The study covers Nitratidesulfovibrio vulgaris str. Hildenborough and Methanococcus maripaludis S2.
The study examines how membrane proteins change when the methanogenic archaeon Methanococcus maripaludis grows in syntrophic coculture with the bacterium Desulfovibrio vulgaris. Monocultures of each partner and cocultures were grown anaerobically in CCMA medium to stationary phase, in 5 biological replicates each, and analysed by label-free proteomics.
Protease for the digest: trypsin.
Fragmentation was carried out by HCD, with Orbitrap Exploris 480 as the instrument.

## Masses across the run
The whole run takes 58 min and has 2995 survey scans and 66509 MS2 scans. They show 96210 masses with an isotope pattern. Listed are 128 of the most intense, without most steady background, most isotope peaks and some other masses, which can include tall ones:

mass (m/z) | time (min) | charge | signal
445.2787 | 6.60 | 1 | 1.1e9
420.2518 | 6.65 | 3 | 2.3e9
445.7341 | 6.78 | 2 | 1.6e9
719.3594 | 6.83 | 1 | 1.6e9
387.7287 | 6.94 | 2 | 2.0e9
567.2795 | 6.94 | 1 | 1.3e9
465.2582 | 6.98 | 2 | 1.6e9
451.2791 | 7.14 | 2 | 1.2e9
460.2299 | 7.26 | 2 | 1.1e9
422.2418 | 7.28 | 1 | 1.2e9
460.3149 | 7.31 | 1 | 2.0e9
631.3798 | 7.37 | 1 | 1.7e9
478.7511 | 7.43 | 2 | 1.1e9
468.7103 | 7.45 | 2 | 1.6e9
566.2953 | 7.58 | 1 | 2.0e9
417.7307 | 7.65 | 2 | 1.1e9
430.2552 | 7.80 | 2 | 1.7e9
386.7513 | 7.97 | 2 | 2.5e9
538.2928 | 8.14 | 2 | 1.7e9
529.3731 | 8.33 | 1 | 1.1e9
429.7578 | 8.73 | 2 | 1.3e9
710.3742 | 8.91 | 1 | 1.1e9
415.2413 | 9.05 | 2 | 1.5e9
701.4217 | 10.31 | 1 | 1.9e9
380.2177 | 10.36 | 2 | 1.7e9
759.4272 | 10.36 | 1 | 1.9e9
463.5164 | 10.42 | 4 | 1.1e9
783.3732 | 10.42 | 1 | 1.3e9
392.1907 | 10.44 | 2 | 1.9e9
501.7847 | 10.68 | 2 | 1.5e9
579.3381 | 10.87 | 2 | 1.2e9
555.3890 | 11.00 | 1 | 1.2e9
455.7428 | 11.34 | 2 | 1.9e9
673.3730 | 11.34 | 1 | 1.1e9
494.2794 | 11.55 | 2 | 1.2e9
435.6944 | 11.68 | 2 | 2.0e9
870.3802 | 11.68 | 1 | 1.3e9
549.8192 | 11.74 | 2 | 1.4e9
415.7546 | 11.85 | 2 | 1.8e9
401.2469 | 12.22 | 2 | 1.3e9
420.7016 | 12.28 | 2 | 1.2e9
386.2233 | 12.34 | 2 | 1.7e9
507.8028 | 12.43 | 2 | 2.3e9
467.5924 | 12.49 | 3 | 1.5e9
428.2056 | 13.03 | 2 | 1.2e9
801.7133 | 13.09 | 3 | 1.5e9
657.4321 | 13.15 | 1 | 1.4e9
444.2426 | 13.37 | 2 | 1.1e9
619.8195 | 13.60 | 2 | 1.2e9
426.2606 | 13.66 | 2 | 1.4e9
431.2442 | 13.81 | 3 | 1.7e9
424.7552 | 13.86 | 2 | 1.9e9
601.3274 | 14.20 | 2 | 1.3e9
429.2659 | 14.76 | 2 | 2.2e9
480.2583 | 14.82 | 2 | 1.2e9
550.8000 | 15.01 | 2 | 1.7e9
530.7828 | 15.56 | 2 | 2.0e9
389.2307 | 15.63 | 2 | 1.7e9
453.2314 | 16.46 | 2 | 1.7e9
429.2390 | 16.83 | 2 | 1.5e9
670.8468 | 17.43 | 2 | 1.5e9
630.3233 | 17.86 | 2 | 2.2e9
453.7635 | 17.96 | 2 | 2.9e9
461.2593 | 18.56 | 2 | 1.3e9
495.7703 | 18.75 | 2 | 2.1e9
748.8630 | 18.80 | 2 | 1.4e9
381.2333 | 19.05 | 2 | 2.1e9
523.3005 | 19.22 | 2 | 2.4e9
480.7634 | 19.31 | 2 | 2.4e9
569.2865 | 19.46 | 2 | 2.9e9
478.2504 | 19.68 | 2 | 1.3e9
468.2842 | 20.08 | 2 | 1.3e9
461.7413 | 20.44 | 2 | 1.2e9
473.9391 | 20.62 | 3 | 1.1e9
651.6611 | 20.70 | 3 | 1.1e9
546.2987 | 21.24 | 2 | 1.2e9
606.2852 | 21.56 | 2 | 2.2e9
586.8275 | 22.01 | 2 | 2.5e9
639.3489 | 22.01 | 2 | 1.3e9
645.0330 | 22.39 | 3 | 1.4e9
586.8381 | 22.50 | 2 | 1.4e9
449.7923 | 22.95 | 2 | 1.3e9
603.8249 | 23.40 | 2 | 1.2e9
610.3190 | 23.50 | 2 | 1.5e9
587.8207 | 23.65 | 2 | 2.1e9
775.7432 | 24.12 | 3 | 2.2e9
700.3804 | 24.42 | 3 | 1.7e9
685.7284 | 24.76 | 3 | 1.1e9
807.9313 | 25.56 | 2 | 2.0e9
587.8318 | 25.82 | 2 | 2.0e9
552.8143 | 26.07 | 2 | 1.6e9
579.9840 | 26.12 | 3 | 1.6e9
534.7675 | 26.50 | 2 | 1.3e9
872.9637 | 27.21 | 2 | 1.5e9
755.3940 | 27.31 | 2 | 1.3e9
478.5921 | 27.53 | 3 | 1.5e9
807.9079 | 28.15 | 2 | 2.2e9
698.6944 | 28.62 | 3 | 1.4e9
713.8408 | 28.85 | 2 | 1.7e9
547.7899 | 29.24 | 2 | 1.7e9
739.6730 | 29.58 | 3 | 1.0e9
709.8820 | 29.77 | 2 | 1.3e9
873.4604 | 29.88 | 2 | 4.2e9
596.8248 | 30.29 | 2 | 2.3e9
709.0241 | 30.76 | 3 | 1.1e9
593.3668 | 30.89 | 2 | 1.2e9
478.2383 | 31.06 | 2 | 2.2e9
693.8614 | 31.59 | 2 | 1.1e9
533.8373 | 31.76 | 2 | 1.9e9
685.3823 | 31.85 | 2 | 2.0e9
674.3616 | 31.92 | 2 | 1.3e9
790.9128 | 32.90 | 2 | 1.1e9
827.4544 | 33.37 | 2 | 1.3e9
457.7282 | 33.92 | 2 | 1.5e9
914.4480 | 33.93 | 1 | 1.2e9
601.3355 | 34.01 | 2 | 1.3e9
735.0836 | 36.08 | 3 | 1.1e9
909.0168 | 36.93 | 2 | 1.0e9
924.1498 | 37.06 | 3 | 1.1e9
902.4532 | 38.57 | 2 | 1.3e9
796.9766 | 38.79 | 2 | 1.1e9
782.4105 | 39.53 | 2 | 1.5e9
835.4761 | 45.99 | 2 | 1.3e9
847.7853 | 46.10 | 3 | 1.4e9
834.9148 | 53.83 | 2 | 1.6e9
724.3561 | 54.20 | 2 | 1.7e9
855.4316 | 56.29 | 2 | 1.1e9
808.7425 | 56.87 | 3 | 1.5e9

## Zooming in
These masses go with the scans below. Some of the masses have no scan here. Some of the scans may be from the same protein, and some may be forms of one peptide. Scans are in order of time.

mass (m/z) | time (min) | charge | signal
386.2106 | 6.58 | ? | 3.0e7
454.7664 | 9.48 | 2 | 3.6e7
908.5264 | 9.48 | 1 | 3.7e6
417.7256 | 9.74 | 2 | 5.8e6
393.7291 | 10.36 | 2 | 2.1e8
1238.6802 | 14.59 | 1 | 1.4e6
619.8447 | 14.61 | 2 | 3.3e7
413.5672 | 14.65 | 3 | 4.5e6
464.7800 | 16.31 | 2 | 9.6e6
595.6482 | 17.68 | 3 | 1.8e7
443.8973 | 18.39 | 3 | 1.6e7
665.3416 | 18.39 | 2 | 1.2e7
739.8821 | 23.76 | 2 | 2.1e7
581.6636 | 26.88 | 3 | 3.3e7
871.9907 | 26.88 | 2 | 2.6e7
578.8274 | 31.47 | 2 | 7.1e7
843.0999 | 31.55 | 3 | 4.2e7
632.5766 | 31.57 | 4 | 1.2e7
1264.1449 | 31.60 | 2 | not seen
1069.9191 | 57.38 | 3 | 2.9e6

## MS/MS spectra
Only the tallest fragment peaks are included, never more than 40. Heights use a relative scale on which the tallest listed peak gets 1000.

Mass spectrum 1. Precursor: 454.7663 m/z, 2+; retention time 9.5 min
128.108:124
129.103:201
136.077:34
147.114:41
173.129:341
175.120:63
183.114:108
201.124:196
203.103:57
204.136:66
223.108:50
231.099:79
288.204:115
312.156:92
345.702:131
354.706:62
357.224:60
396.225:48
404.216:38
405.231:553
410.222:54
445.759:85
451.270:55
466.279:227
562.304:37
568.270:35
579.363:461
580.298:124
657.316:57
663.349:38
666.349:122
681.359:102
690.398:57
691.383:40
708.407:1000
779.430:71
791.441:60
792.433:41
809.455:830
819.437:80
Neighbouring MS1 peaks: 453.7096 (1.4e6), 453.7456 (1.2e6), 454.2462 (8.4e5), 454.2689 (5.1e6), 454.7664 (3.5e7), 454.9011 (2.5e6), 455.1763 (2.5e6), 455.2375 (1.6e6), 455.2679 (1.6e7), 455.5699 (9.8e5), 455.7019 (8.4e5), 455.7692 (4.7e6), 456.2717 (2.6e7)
Annotated peaks: 147.114 is y1 | 466.279 is y3 | 579.363 is y4 | 708.407 is y5 | 354.706 is y5^2 | 809.455 is y6 | 405.231 is y6^2 | 201.124 is b2 | 129.103 is y1-H2O | 690.398 is y5-H2O | 691.383 is y5-NH3 | 345.702 is y5-H2O^2 | 791.441 is y6-H2O | 792.433 is y6-NH3 | 396.225 is y6-H2O^2 | 183.114 is b2-H2O | 312.156 is b3-H2O | 173.129 is a2 | 445.759 is precursor-H2O^2 | 203.103 is internal TE-CO | 231.099 is internal TE | 562.304 is internal ELYR | 136.077 is imm. Y
First choice: VTELYRK
How sure: high
Protein: Outer membrane protein assembly factor BamA (bamA, Q729H8, Nitratidesulfovibrio vulgaris)

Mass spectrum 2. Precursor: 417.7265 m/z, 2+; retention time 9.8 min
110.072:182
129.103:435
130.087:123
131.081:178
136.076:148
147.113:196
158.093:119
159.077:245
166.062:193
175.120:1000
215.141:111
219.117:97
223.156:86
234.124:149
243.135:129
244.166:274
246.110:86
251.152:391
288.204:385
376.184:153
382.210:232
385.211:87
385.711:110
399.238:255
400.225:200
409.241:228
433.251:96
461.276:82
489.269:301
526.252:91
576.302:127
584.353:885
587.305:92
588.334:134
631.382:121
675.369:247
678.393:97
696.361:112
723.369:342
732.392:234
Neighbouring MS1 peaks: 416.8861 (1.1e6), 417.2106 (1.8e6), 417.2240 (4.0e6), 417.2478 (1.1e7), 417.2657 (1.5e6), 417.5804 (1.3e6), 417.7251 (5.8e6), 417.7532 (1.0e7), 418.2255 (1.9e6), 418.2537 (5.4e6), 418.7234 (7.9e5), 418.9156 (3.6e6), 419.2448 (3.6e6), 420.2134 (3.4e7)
Annotated peaks: 147.113 is y1 | 376.184 is y3 | 489.269 is y4 | 588.334 is y5 | 675.369 is y6 | 732.392 is y7 | 159.077 is b2 | 246.110 is b3 | 129.103 is y1-H2O | 130.087 is y1-NH3 | 131.081 is a2
First choice: TGSVLNDK picked at isotope +1
How sure: high
Protein: Outer membrane protein assembly factor BamA (bamA, Q729H8, Nitratidesulfovibrio vulgaris)

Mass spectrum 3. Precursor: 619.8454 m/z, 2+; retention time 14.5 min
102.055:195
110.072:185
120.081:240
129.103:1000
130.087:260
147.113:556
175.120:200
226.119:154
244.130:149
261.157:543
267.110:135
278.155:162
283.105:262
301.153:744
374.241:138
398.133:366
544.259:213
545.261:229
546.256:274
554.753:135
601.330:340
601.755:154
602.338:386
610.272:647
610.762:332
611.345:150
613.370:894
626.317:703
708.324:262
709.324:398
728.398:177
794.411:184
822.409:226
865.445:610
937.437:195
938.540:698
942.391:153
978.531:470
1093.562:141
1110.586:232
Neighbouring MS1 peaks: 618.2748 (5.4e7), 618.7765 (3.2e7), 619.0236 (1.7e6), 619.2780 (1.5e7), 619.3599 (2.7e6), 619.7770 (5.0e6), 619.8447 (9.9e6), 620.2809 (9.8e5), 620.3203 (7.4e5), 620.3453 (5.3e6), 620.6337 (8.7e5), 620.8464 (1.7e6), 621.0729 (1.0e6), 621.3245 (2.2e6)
Annotated peaks: 147.113 is y1 | 261.157 is y2 | 374.241 is y3 | 613.370 is y6 | 728.398 is y7 | 938.540 is y9 | 1110.586 is y11 | 301.153 is b3 | 626.317 is b6 | 794.411 is b8 | 865.445 is b9 | 978.531 is b10 | 129.103 is y1-H2O | 130.087 is y1-NH3 | 244.130 is y2-NH3 | 1093.562 is y11-NH3
First choice: KGDPIDPAAINK
How sure: high
Protein: Outer membrane protein assembly factor BamA (bamA, Q729H8, Nitratidesulfovibrio vulgaris)

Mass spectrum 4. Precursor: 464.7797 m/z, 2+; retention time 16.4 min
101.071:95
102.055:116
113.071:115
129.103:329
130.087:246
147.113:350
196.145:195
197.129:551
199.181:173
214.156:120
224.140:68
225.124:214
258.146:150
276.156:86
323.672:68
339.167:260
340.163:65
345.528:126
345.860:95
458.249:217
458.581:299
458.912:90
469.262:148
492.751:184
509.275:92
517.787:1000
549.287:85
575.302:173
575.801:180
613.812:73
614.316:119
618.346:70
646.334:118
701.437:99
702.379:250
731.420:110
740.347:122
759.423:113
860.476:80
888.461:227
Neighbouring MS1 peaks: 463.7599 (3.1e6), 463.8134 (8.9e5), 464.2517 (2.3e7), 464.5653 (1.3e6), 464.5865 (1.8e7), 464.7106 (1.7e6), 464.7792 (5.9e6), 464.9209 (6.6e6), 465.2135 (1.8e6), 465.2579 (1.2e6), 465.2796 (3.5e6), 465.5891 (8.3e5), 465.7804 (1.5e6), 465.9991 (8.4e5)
Annotated peaks: 147.113 is y1 | 702.379 is y6 | 129.103 is y1-H2O | 130.087 is y1-NH3 | 258.146 is y2-NH3 | 614.316 is y5-NH3 | 199.181 is a2 | 101.071 is imm. Q
First choice: LLAQDLQK
How sure: fairly high
Protein: Outer membrane protein assembly factor BamA (bamA, Q729H8, Nitratidesulfovibrio vulgaris)

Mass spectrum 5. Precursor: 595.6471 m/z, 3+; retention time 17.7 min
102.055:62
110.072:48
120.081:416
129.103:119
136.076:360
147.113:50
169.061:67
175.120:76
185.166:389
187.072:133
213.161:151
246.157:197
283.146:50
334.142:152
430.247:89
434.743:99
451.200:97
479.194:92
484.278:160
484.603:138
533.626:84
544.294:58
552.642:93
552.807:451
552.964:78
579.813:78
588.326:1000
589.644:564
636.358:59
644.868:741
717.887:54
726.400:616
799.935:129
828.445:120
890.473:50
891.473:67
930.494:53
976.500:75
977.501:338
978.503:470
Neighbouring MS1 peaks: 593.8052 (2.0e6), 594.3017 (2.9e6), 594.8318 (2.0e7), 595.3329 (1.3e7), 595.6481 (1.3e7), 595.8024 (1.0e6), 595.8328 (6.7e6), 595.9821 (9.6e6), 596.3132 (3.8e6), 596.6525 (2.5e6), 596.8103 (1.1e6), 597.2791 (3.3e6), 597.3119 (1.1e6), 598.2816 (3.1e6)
Annotated peaks: 175.120 is y1 | 246.157 is y2 | 434.743 is y7^2 | 484.278 is y8^2 | 552.807 is y9^2 | 588.326 is y10^2 | 644.868 is y11^2 | 726.400 is y12^2 | 484.603 is y12^3 | 799.935 is y13^2 | 533.626 is y13^3 | 828.445 is y14^2 | 187.072 is b2 | 334.142 is b3 | 544.294 is y9-NH3^2 | 579.813 is y10-NH3^2 | 636.358 is y11-NH3^2 | 717.887 is y12-NH3^2 | 169.061 is b2-H2O | 479.194 is b4-H2O | 102.055 is a1 | 589.644 is precursor-H2O^3 | 110.072 is imm. H | 120.081 is imm. F | 136.076 is imm. Y
First choice: EGFYLAHVTHRVEAR
How sure: high
Protein: Outer membrane protein assembly factor BamA (bamA, Q729H8, Nitratidesulfovibrio vulgaris)

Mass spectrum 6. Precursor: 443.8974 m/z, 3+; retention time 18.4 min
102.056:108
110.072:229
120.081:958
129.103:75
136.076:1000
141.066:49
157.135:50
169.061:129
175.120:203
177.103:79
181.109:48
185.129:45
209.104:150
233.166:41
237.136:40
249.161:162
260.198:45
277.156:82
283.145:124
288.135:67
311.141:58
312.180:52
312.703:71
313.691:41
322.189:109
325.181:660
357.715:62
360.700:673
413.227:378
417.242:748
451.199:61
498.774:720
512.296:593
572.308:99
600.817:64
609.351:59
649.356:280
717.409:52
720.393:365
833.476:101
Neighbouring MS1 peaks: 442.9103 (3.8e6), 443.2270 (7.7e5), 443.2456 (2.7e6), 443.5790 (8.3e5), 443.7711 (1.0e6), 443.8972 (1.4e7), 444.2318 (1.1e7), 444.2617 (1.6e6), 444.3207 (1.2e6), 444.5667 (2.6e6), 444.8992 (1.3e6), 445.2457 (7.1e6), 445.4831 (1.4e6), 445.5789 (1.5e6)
Compared with scan 5, the neutral mass is about 455.25 Da lighter. Shared peaks include scan 5's y1. Moved by the same mass, divided by the ion's charge: scan 5's y9^2 to 325.181 (y5^2 here), y10^2 to 360.700 (y6^2 here), y11^2 to 417.242 (y7^2 here), y12^2 to 498.774 (y8^2 here), y13^2 to 572.308 (y9^2 here).
Annotated peaks: 175.120 is y1 | 312.180 is y2 | 413.227 is y3 | 512.296 is y4 | 649.356 is y5 | 325.181 is y5^2 | 720.393 is y6 | 360.700 is y6^2 | 833.476 is y7 | 417.242 is y7^2 | 498.774 is y8^2 | 572.308 is y9^2 | 600.817 is y10^2 | 169.061 is b2-H2O | 102.056 is a1 | 157.135 is internal LA-CO | 181.109 is internal AH-CO | 185.129 is internal LA | 209.104 is internal AH | 237.136 is internal HV | 249.161 is internal YL-CO | 277.156 is internal YL | 283.145 is internal FY-CO | 311.141 is internal FY | 322.189 is internal LAH | 110.072 is imm. H | 120.081 is imm. F | 136.076 is imm. Y
First choice: EGFYLAHVTHR
How sure: high
Protein: Outer membrane protein assembly factor BamA (bamA, Q729H8, Nitratidesulfovibrio vulgaris)

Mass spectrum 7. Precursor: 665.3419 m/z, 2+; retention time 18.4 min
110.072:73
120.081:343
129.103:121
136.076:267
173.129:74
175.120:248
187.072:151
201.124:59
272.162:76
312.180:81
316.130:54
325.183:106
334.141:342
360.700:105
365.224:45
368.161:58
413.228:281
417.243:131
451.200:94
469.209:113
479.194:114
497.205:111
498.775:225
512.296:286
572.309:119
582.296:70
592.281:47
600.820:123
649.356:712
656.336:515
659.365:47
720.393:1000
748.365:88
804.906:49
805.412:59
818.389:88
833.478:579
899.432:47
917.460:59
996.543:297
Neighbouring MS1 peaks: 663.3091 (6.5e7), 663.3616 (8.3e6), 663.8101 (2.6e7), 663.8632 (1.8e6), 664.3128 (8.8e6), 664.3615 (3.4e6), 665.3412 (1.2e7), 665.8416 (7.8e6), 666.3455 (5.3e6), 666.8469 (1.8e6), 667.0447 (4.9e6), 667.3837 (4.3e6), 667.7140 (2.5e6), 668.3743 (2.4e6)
Same neutral mass as scan 6, at another charge and at about the same time. Recurring here: scan 6's y5^2, y6, y6^2, y7, y7^2, y8^2, y9^2 and y10^2.
Annotated peaks: 175.120 is y1 | 312.180 is y2 | 413.228 is y3 | 512.296 is y4 | 649.356 is y5 | 325.183 is y5^2 | 720.393 is y6 | 360.700 is y6^2 | 833.478 is y7 | 417.243 is y7^2 | 996.543 is y8 | 498.775 is y8^2 | 572.309 is y9^2 | 600.820 is y10^2 | 187.072 is b2 | 334.141 is b3 | 497.205 is b4 | 818.389 is b7 | 917.460 is b8 | 316.130 is b3-H2O | 479.194 is b4-H2O | 592.281 is b5-H2O | 469.209 is a4 | 656.336 is precursor-H2O^2 | 173.129 is internal VT-CO | 201.124 is internal VT | 368.161 is internal GFY | 110.072 is imm. H | 120.081 is imm. F | 136.076 is imm. Y
First choice: EGFYLAHVTHR
How sure: high
Protein: Outer membrane protein assembly factor BamA (bamA, Q729H8, Nitratidesulfovibrio vulgaris)

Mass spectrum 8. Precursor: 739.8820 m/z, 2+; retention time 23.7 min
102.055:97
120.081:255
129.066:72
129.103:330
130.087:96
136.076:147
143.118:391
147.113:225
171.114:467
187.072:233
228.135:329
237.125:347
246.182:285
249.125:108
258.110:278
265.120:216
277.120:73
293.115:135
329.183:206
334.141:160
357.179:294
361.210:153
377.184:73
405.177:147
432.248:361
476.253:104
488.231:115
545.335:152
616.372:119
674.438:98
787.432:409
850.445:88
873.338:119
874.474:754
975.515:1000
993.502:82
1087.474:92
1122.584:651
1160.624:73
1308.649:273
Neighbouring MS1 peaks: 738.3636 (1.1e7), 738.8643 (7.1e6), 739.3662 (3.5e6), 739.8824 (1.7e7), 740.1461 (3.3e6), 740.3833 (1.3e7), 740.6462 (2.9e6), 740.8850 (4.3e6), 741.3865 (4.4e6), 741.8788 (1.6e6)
Annotated peaks: 147.113 is y1 | 246.182 is y2 | 361.210 is y3 | 432.248 is y4 | 545.335 is y5 | 616.372 is y6 | 787.432 is y8 | 874.474 is y9 | 975.515 is y10 | 1122.584 is y11 | 1308.649 is y13 | 171.114 is b2 | 228.135 is b3 | 357.179 is b4 | 129.103 is y1-H2O | 130.087 is y1-NH3 | 143.118 is a2 | 329.183 is a4 | 129.066 is internal AG | 187.072 is internal GE | 249.125 is internal FT | 258.110 is internal AGE | 277.120 is internal EF | 334.141 is internal GEF | 405.177 is internal AGEF | 102.055 is imm. E | 120.081 is imm. F
First choice: VAGEFTSGNAIADVK
How sure: high
Protein: Outer membrane protein assembly factor BamA (bamA, Q729H8, Nitratidesulfovibrio vulgaris)

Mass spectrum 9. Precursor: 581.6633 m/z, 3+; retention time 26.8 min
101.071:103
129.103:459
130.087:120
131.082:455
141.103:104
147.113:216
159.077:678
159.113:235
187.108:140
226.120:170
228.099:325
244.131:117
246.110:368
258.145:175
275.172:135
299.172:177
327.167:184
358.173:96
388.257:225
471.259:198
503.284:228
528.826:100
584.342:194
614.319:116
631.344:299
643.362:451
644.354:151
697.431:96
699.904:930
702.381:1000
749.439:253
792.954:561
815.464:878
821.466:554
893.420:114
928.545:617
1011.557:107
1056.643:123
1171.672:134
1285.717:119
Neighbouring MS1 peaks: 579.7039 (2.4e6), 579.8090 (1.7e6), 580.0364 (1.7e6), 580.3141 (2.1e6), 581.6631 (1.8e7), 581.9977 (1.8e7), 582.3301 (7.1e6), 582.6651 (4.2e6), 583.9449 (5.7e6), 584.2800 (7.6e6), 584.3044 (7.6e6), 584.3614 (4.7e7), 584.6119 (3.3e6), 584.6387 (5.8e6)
Annotated peaks: 147.113 is y1 | 275.172 is y2 | 388.257 is y3 | 503.284 is y4 | 631.344 is y5 | 702.381 is y6 | 815.464 is y7 | 928.545 is y8 | 1056.643 is y9 | 528.826 is y9^2 | 1171.672 is y10 | 1285.717 is y11 | 643.362 is y11^2 | 699.904 is y12^2 | 749.439 is y13^2 | 792.954 is y14^2 | 821.466 is y15^2 | 159.077 is b2 | 246.110 is b3 | 129.103 is y1-H2O | 130.087 is y1-NH3 | 258.145 is y2-NH3 | 614.319 is y5-NH3 | 228.099 is b3-H2O | 327.167 is b4-H2O | 131.082 is a2 | 159.113 is internal SV-CO | 187.108 is internal SV | 244.131 is internal DK | 358.173 is internal NDK | 471.259 is internal LNDK | 101.071 is imm. Q
First choice: TGSVLNDKLLAQDLQK
How sure: high
Protein: Outer membrane protein assembly factor BamA (bamA, Q729H8, Nitratidesulfovibrio vulgaris)

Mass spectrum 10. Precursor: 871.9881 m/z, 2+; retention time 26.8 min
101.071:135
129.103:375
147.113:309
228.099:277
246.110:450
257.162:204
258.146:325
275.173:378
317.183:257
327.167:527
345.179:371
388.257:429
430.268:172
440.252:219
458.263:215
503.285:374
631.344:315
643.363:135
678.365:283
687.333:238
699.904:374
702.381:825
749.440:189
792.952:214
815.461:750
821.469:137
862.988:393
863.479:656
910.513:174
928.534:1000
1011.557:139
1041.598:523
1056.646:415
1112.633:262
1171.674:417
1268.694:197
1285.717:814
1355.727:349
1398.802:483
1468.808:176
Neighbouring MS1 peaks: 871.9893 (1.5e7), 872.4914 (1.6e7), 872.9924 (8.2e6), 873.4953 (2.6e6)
The same neutral mass as scan 9, at another charge and at about the same time. Recurring here: that scan's y9, y10, y11, y11^2, y12^2, y13^2, y14^2 and y15^2.
Annotated peaks: 147.113 is y1 | 275.173 is y2 | 388.257 is y3 | 503.285 is y4 | 631.344 is y5 | 702.381 is y6 | 815.461 is y7 | 1056.646 is y9 | 1171.674 is y10 | 1285.717 is y11 | 643.363 is y11^2 | 1398.802 is y12 | 699.904 is y12^2 | 749.440 is y13^2 | 792.952 is y14^2 | 821.469 is y15^2 | 246.110 is b3 | 345.179 is b4 | 458.263 is b5 | 687.333 is b7 | 1041.598 is b10 | 1112.633 is b11 | 1355.727 is b13 | 678.365 is b13^2 | 1468.808 is b14 | 129.103 is y1-H2O | 257.162 is y2-H2O | 258.146 is y2-NH3 | 1268.694 is y11-NH3 | 228.099 is b3-H2O | 327.167 is b4-H2O | 440.252 is b5-H2O | 317.183 is a4 | 430.268 is a5 | 862.988 is precursor-H2O^2 | 863.479 is precursor-NH3^2 | 101.071 is imm. Q
First choice: TGSVLNDKLLAQDLQK
How sure: high
Protein: Outer membrane protein assembly factor BamA (bamA, Q729H8, Nitratidesulfovibrio vulgaris)

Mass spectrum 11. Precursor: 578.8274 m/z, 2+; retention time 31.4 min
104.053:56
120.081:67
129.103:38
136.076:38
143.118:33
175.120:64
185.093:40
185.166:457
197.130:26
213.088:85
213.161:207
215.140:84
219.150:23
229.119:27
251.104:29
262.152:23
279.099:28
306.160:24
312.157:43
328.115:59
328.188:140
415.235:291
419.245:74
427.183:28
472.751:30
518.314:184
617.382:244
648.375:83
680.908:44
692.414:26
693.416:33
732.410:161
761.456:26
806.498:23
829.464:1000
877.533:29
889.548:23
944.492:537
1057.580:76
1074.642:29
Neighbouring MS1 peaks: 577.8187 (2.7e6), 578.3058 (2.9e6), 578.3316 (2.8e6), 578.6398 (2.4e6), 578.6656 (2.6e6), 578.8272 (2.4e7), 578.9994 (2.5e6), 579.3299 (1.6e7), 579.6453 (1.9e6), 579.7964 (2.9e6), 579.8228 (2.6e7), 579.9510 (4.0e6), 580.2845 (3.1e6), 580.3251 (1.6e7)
Annotated peaks: 175.120 is y1 | 306.160 is y2 | 419.245 is y3 | 518.314 is y4 | 617.382 is y5 | 732.410 is y6 | 829.464 is y7 | 415.235 is y7^2 | 944.492 is y8 | 472.751 is y8^2 | 1057.580 is y9 | 213.161 is b2 | 328.188 is b3 | 185.166 is a2 | 185.093 is internal DP-CO | 213.088 is internal DP | 229.119 is internal LD | 312.157 is internal PDV | 328.115 is internal DPD | 427.183 is internal DPDV | 104.053 is imm. M
First choice: VLDPDVVLMR
How sure: high
Protein: Outer membrane protein assembly factor BamA (bamA, Q729H8, Nitratidesulfovibrio vulgaris)
Likely also present: ELMTAINAKIPALGYK, 3+, precursor 578.33. Ions: 648.375 is y6 | 761.456 is y7 | 889.548 is y8 | 1074.642 is y10

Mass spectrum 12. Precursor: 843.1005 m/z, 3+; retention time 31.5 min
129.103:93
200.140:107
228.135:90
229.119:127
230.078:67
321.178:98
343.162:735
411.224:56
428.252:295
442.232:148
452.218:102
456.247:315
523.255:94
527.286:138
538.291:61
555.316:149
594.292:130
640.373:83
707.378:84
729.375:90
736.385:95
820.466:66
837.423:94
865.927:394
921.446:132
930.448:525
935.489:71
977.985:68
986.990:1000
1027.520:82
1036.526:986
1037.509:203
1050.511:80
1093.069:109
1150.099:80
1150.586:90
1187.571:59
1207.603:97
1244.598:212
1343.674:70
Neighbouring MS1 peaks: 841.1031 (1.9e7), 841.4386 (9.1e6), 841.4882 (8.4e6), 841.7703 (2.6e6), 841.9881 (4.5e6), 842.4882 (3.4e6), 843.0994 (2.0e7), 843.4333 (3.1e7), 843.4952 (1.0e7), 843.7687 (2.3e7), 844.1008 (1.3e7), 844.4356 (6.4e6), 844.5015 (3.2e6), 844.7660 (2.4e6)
Annotated peaks: 321.178 is y3 | 452.218 is y4 | 523.255 is y5 | 594.292 is y6 | 707.378 is y7 | 820.466 is y8 | 935.489 is y9 | 1050.511 is y10 | 1187.571 is y11 | 1244.598 is y12 | 1343.674 is y13 | 736.385 is y14^2 | 837.423 is y16^2 | 865.927 is y17^2 | 930.448 is y18^2 | 986.990 is y19^2 | 1036.526 is y20^2 | 1093.069 is y21^2 | 1150.099 is y22^2 | 1207.603 is y23^2 | 229.119 is b2 | 343.162 is b3 | 456.247 is b4 | 555.316 is b5 | 129.103 is y1-H2O | 921.446 is y18-H2O^2 | 977.985 is y19-H2O^2 | 1027.520 is y20-H2O^2 | 538.291 is b5-NH3 | 428.252 is a4 | 200.140 is internal NI-CO | 228.135 is internal NI | 230.078 is internal DN | 442.232 is internal DNIV
First choice: IDNIVIEGSDKVGHDDILAAMSSK
How sure: high
Protein: Outer membrane protein assembly factor BamA (bamA, Q729H8, Nitratidesulfovibrio vulgaris)

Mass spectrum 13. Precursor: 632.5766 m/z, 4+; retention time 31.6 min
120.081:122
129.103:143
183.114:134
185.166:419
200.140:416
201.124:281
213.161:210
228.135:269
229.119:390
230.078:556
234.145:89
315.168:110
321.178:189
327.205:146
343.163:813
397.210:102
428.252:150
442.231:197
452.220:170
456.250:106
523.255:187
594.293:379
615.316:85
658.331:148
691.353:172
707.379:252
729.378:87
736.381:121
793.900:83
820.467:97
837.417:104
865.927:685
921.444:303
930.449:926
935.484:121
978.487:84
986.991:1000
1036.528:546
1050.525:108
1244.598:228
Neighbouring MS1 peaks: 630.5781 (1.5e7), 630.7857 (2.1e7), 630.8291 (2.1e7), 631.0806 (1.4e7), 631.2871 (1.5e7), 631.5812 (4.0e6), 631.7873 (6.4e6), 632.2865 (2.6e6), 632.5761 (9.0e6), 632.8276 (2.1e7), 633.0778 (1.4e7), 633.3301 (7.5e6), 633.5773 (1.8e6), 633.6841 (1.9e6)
Same neutral mass as scan 12, in a different charge state and at about the same time. Recurring here: scan 12's y10, y12, y14^2, y16^2, y17^2, y18^2, y19^2 and y20^2.
Annotated peaks: 234.145 is y2 | 321.178 is y3 | 452.220 is y4 | 523.255 is y5 | 594.293 is y6 | 707.379 is y7 | 820.467 is y8 | 935.484 is y9 | 1050.525 is y10 | 1244.598 is y12 | 736.381 is y14^2 | 793.900 is y15^2 | 837.417 is y16^2 | 865.927 is y17^2 | 930.449 is y18^2 | 986.991 is y19^2 | 658.331 is y19^3 | 1036.528 is y20^2 | 691.353 is y20^3 | 229.119 is b2 | 343.163 is b3 | 456.250 is b4 | 129.103 is y1-H2O | 921.444 is y18-H2O^2 | 978.487 is y19-NH3^2 | 201.124 is a2 | 315.168 is a3 | 428.252 is a4 | 185.166 is internal IV-CO | 200.140 is internal NI-CO | 213.161 is internal IV | 228.135 is internal NI | 230.078 is internal DN | 327.205 is internal NIV | 442.231 is internal DNIV
First choice: IDNIVIEGSDKVGHDDILAAMSSK
How sure: high
Protein: Outer membrane protein assembly factor BamA (bamA, Q729H8, Nitratidesulfovibrio vulgaris)

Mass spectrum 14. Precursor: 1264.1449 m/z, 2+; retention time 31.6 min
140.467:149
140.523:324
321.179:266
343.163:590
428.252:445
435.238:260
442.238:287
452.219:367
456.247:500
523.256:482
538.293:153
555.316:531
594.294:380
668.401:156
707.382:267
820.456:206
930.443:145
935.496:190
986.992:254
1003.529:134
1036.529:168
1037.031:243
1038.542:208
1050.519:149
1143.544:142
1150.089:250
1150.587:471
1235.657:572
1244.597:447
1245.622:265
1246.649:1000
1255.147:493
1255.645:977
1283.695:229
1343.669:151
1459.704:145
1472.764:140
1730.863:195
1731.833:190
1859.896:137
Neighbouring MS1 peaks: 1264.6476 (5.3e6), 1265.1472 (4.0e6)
Same neutral mass as scan 13, in a different charge state and at about the same time. Shared peaks include that scan's y7, y8, y9, y10, y12, y18^2, y19^2 and y20^2.
Annotated peaks: 321.179 is y3 | 452.219 is y4 | 523.256 is y5 | 594.294 is y6 | 707.382 is y7 | 820.456 is y8 | 935.496 is y9 | 1050.519 is y10 | 1244.597 is y12 | 1343.669 is y13 | 1730.863 is y17 | 1859.896 is y18 | 930.443 is y18^2 | 986.992 is y19^2 | 1036.529 is y20^2 | 1150.089 is y22^2 | 343.163 is b3 | 456.247 is b4 | 555.316 is b5 | 668.401 is b6 | 1283.695 is b12 | 1038.542 is b20^2 | 538.293 is b5-NH3 | 428.252 is a4 | 1255.147 is precursor-H2O^2 | 1255.645 is precursor-NH3^2 | 1037.031 is y20^2 13C | 1150.587 is y22^2 13C
First choice: IDNIVIEGSDKVGHDDILAAMSSK
How sure: high
Protein: Outer membrane protein assembly factor BamA (bamA, Q729H8, Nitratidesulfovibrio vulgaris)

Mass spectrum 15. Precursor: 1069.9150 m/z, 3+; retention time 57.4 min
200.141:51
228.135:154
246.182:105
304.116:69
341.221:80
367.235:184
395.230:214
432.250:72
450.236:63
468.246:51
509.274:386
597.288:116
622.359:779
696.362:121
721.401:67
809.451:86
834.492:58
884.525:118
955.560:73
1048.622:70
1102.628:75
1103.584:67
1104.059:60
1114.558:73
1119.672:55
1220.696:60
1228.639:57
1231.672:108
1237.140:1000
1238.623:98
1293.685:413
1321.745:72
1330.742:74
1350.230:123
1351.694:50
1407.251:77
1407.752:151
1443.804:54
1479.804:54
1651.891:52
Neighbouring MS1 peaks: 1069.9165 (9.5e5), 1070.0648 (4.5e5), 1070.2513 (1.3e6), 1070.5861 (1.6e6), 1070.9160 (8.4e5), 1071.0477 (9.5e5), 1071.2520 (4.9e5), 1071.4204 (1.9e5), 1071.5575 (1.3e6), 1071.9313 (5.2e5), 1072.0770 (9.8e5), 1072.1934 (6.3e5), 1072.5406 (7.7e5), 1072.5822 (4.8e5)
Annotated peaks: 246.182 is y2 | 432.250 is y4 | 1237.140 is y24^2 | 1293.685 is y25^2 | 1350.230 is y26^2 | 1407.251 is y27^2 | 395.230 is b4 | 509.274 is b5 | 622.359 is b6 | 1228.639 is y24-NH3^2 | 367.235 is a4 | 200.141 is internal IN-CO | 228.135 is internal IN | 341.221 is internal IIN | 1407.752 is y27^2 13C
First choice: (-17.03)-QGIINILPAVDELVDRVAGEFTSGNAIADVK
How sure: low
Protein: Outer membrane protein assembly factor BamA (bamA, Q729H8, Nitratidesulfovibrio vulgaris), if the peptide is right

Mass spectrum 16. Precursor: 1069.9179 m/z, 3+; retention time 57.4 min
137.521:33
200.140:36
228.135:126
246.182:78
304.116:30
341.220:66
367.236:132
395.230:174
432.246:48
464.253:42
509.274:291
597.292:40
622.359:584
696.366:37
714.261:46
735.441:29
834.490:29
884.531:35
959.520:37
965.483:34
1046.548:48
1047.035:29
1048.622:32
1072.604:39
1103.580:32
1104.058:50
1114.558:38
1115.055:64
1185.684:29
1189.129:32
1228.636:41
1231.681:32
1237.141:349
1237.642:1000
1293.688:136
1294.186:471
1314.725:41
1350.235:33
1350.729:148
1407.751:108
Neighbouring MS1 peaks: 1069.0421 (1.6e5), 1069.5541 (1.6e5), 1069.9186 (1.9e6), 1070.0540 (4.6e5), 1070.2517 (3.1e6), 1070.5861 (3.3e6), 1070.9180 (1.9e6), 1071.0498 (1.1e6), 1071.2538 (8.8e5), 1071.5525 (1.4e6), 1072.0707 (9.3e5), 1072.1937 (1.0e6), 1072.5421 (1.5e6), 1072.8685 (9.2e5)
Annotated peaks: 246.182 is y2 | 432.246 is y4 | 1237.141 is y24^2 | 1293.688 is y25^2 | 1350.235 is y26^2 | 395.230 is b4 | 509.274 is b5 | 622.359 is b6 | 735.441 is b7 | 367.236 is a4 | 228.135 is internal VAG | 341.220 is internal IIN | 1237.642 is y24^2 13C
First choice: (-17.03)-QGIINILPAVDELVDRVAGEFTSGNAIADVK
How sure: low
Protein: Outer membrane protein assembly factor BamA (bamA, Q729H8, Nitratidesulfovibrio vulgaris), if the peptide is right

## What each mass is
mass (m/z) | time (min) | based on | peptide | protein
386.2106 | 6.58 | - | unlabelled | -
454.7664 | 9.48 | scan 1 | VTELYRK | bamA
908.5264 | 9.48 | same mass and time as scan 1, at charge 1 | VTELYRK | bamA
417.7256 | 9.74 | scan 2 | TGSVLNDK picked at isotope +1 | bamA
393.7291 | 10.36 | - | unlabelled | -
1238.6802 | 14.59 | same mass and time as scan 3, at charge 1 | KGDPIDPAAINK | bamA
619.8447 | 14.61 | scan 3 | KGDPIDPAAINK | bamA
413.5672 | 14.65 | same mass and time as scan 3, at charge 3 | KGDPIDPAAINK | bamA
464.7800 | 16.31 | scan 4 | LLAQDLQK | bamA
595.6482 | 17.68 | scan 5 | EGFYLAHVTHRVEAR | bamA
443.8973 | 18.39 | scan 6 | EGFYLAHVTHR | bamA
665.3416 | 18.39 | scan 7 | EGFYLAHVTHR | bamA
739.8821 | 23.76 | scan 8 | VAGEFTSGNAIADVK | bamA
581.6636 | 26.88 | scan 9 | TGSVLNDKLLAQDLQK | bamA
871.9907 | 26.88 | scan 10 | TGSVLNDKLLAQDLQK | bamA
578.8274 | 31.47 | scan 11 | VLDPDVVLMR | bamA
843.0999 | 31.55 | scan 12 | IDNIVIEGSDKVGHDDILAAMSSK | bamA
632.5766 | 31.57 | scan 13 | IDNIVIEGSDKVGHDDILAAMSSK | bamA
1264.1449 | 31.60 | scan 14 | IDNIVIEGSDKVGHDDILAAMSSK | bamA
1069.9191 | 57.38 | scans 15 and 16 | (-17.03)-QGIINILPAVDELVDRVAGEFTSGNAIADVK (uncertain) | bamA, if the peptide is right

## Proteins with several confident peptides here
- Scans 1, 2, 3, 4, 5, 6, 7, 8, 9, 10, 11, 12, 13 and 14: 10 peptides of Outer membrane protein assembly factor BamA (bamA, Q729H8, Nitratidesulfovibrio vulgaris). These scans cover residues 51-65, 71-80, 85-96 and 133-194 of its 791 residues. Scans 15 and 16 may belong here too.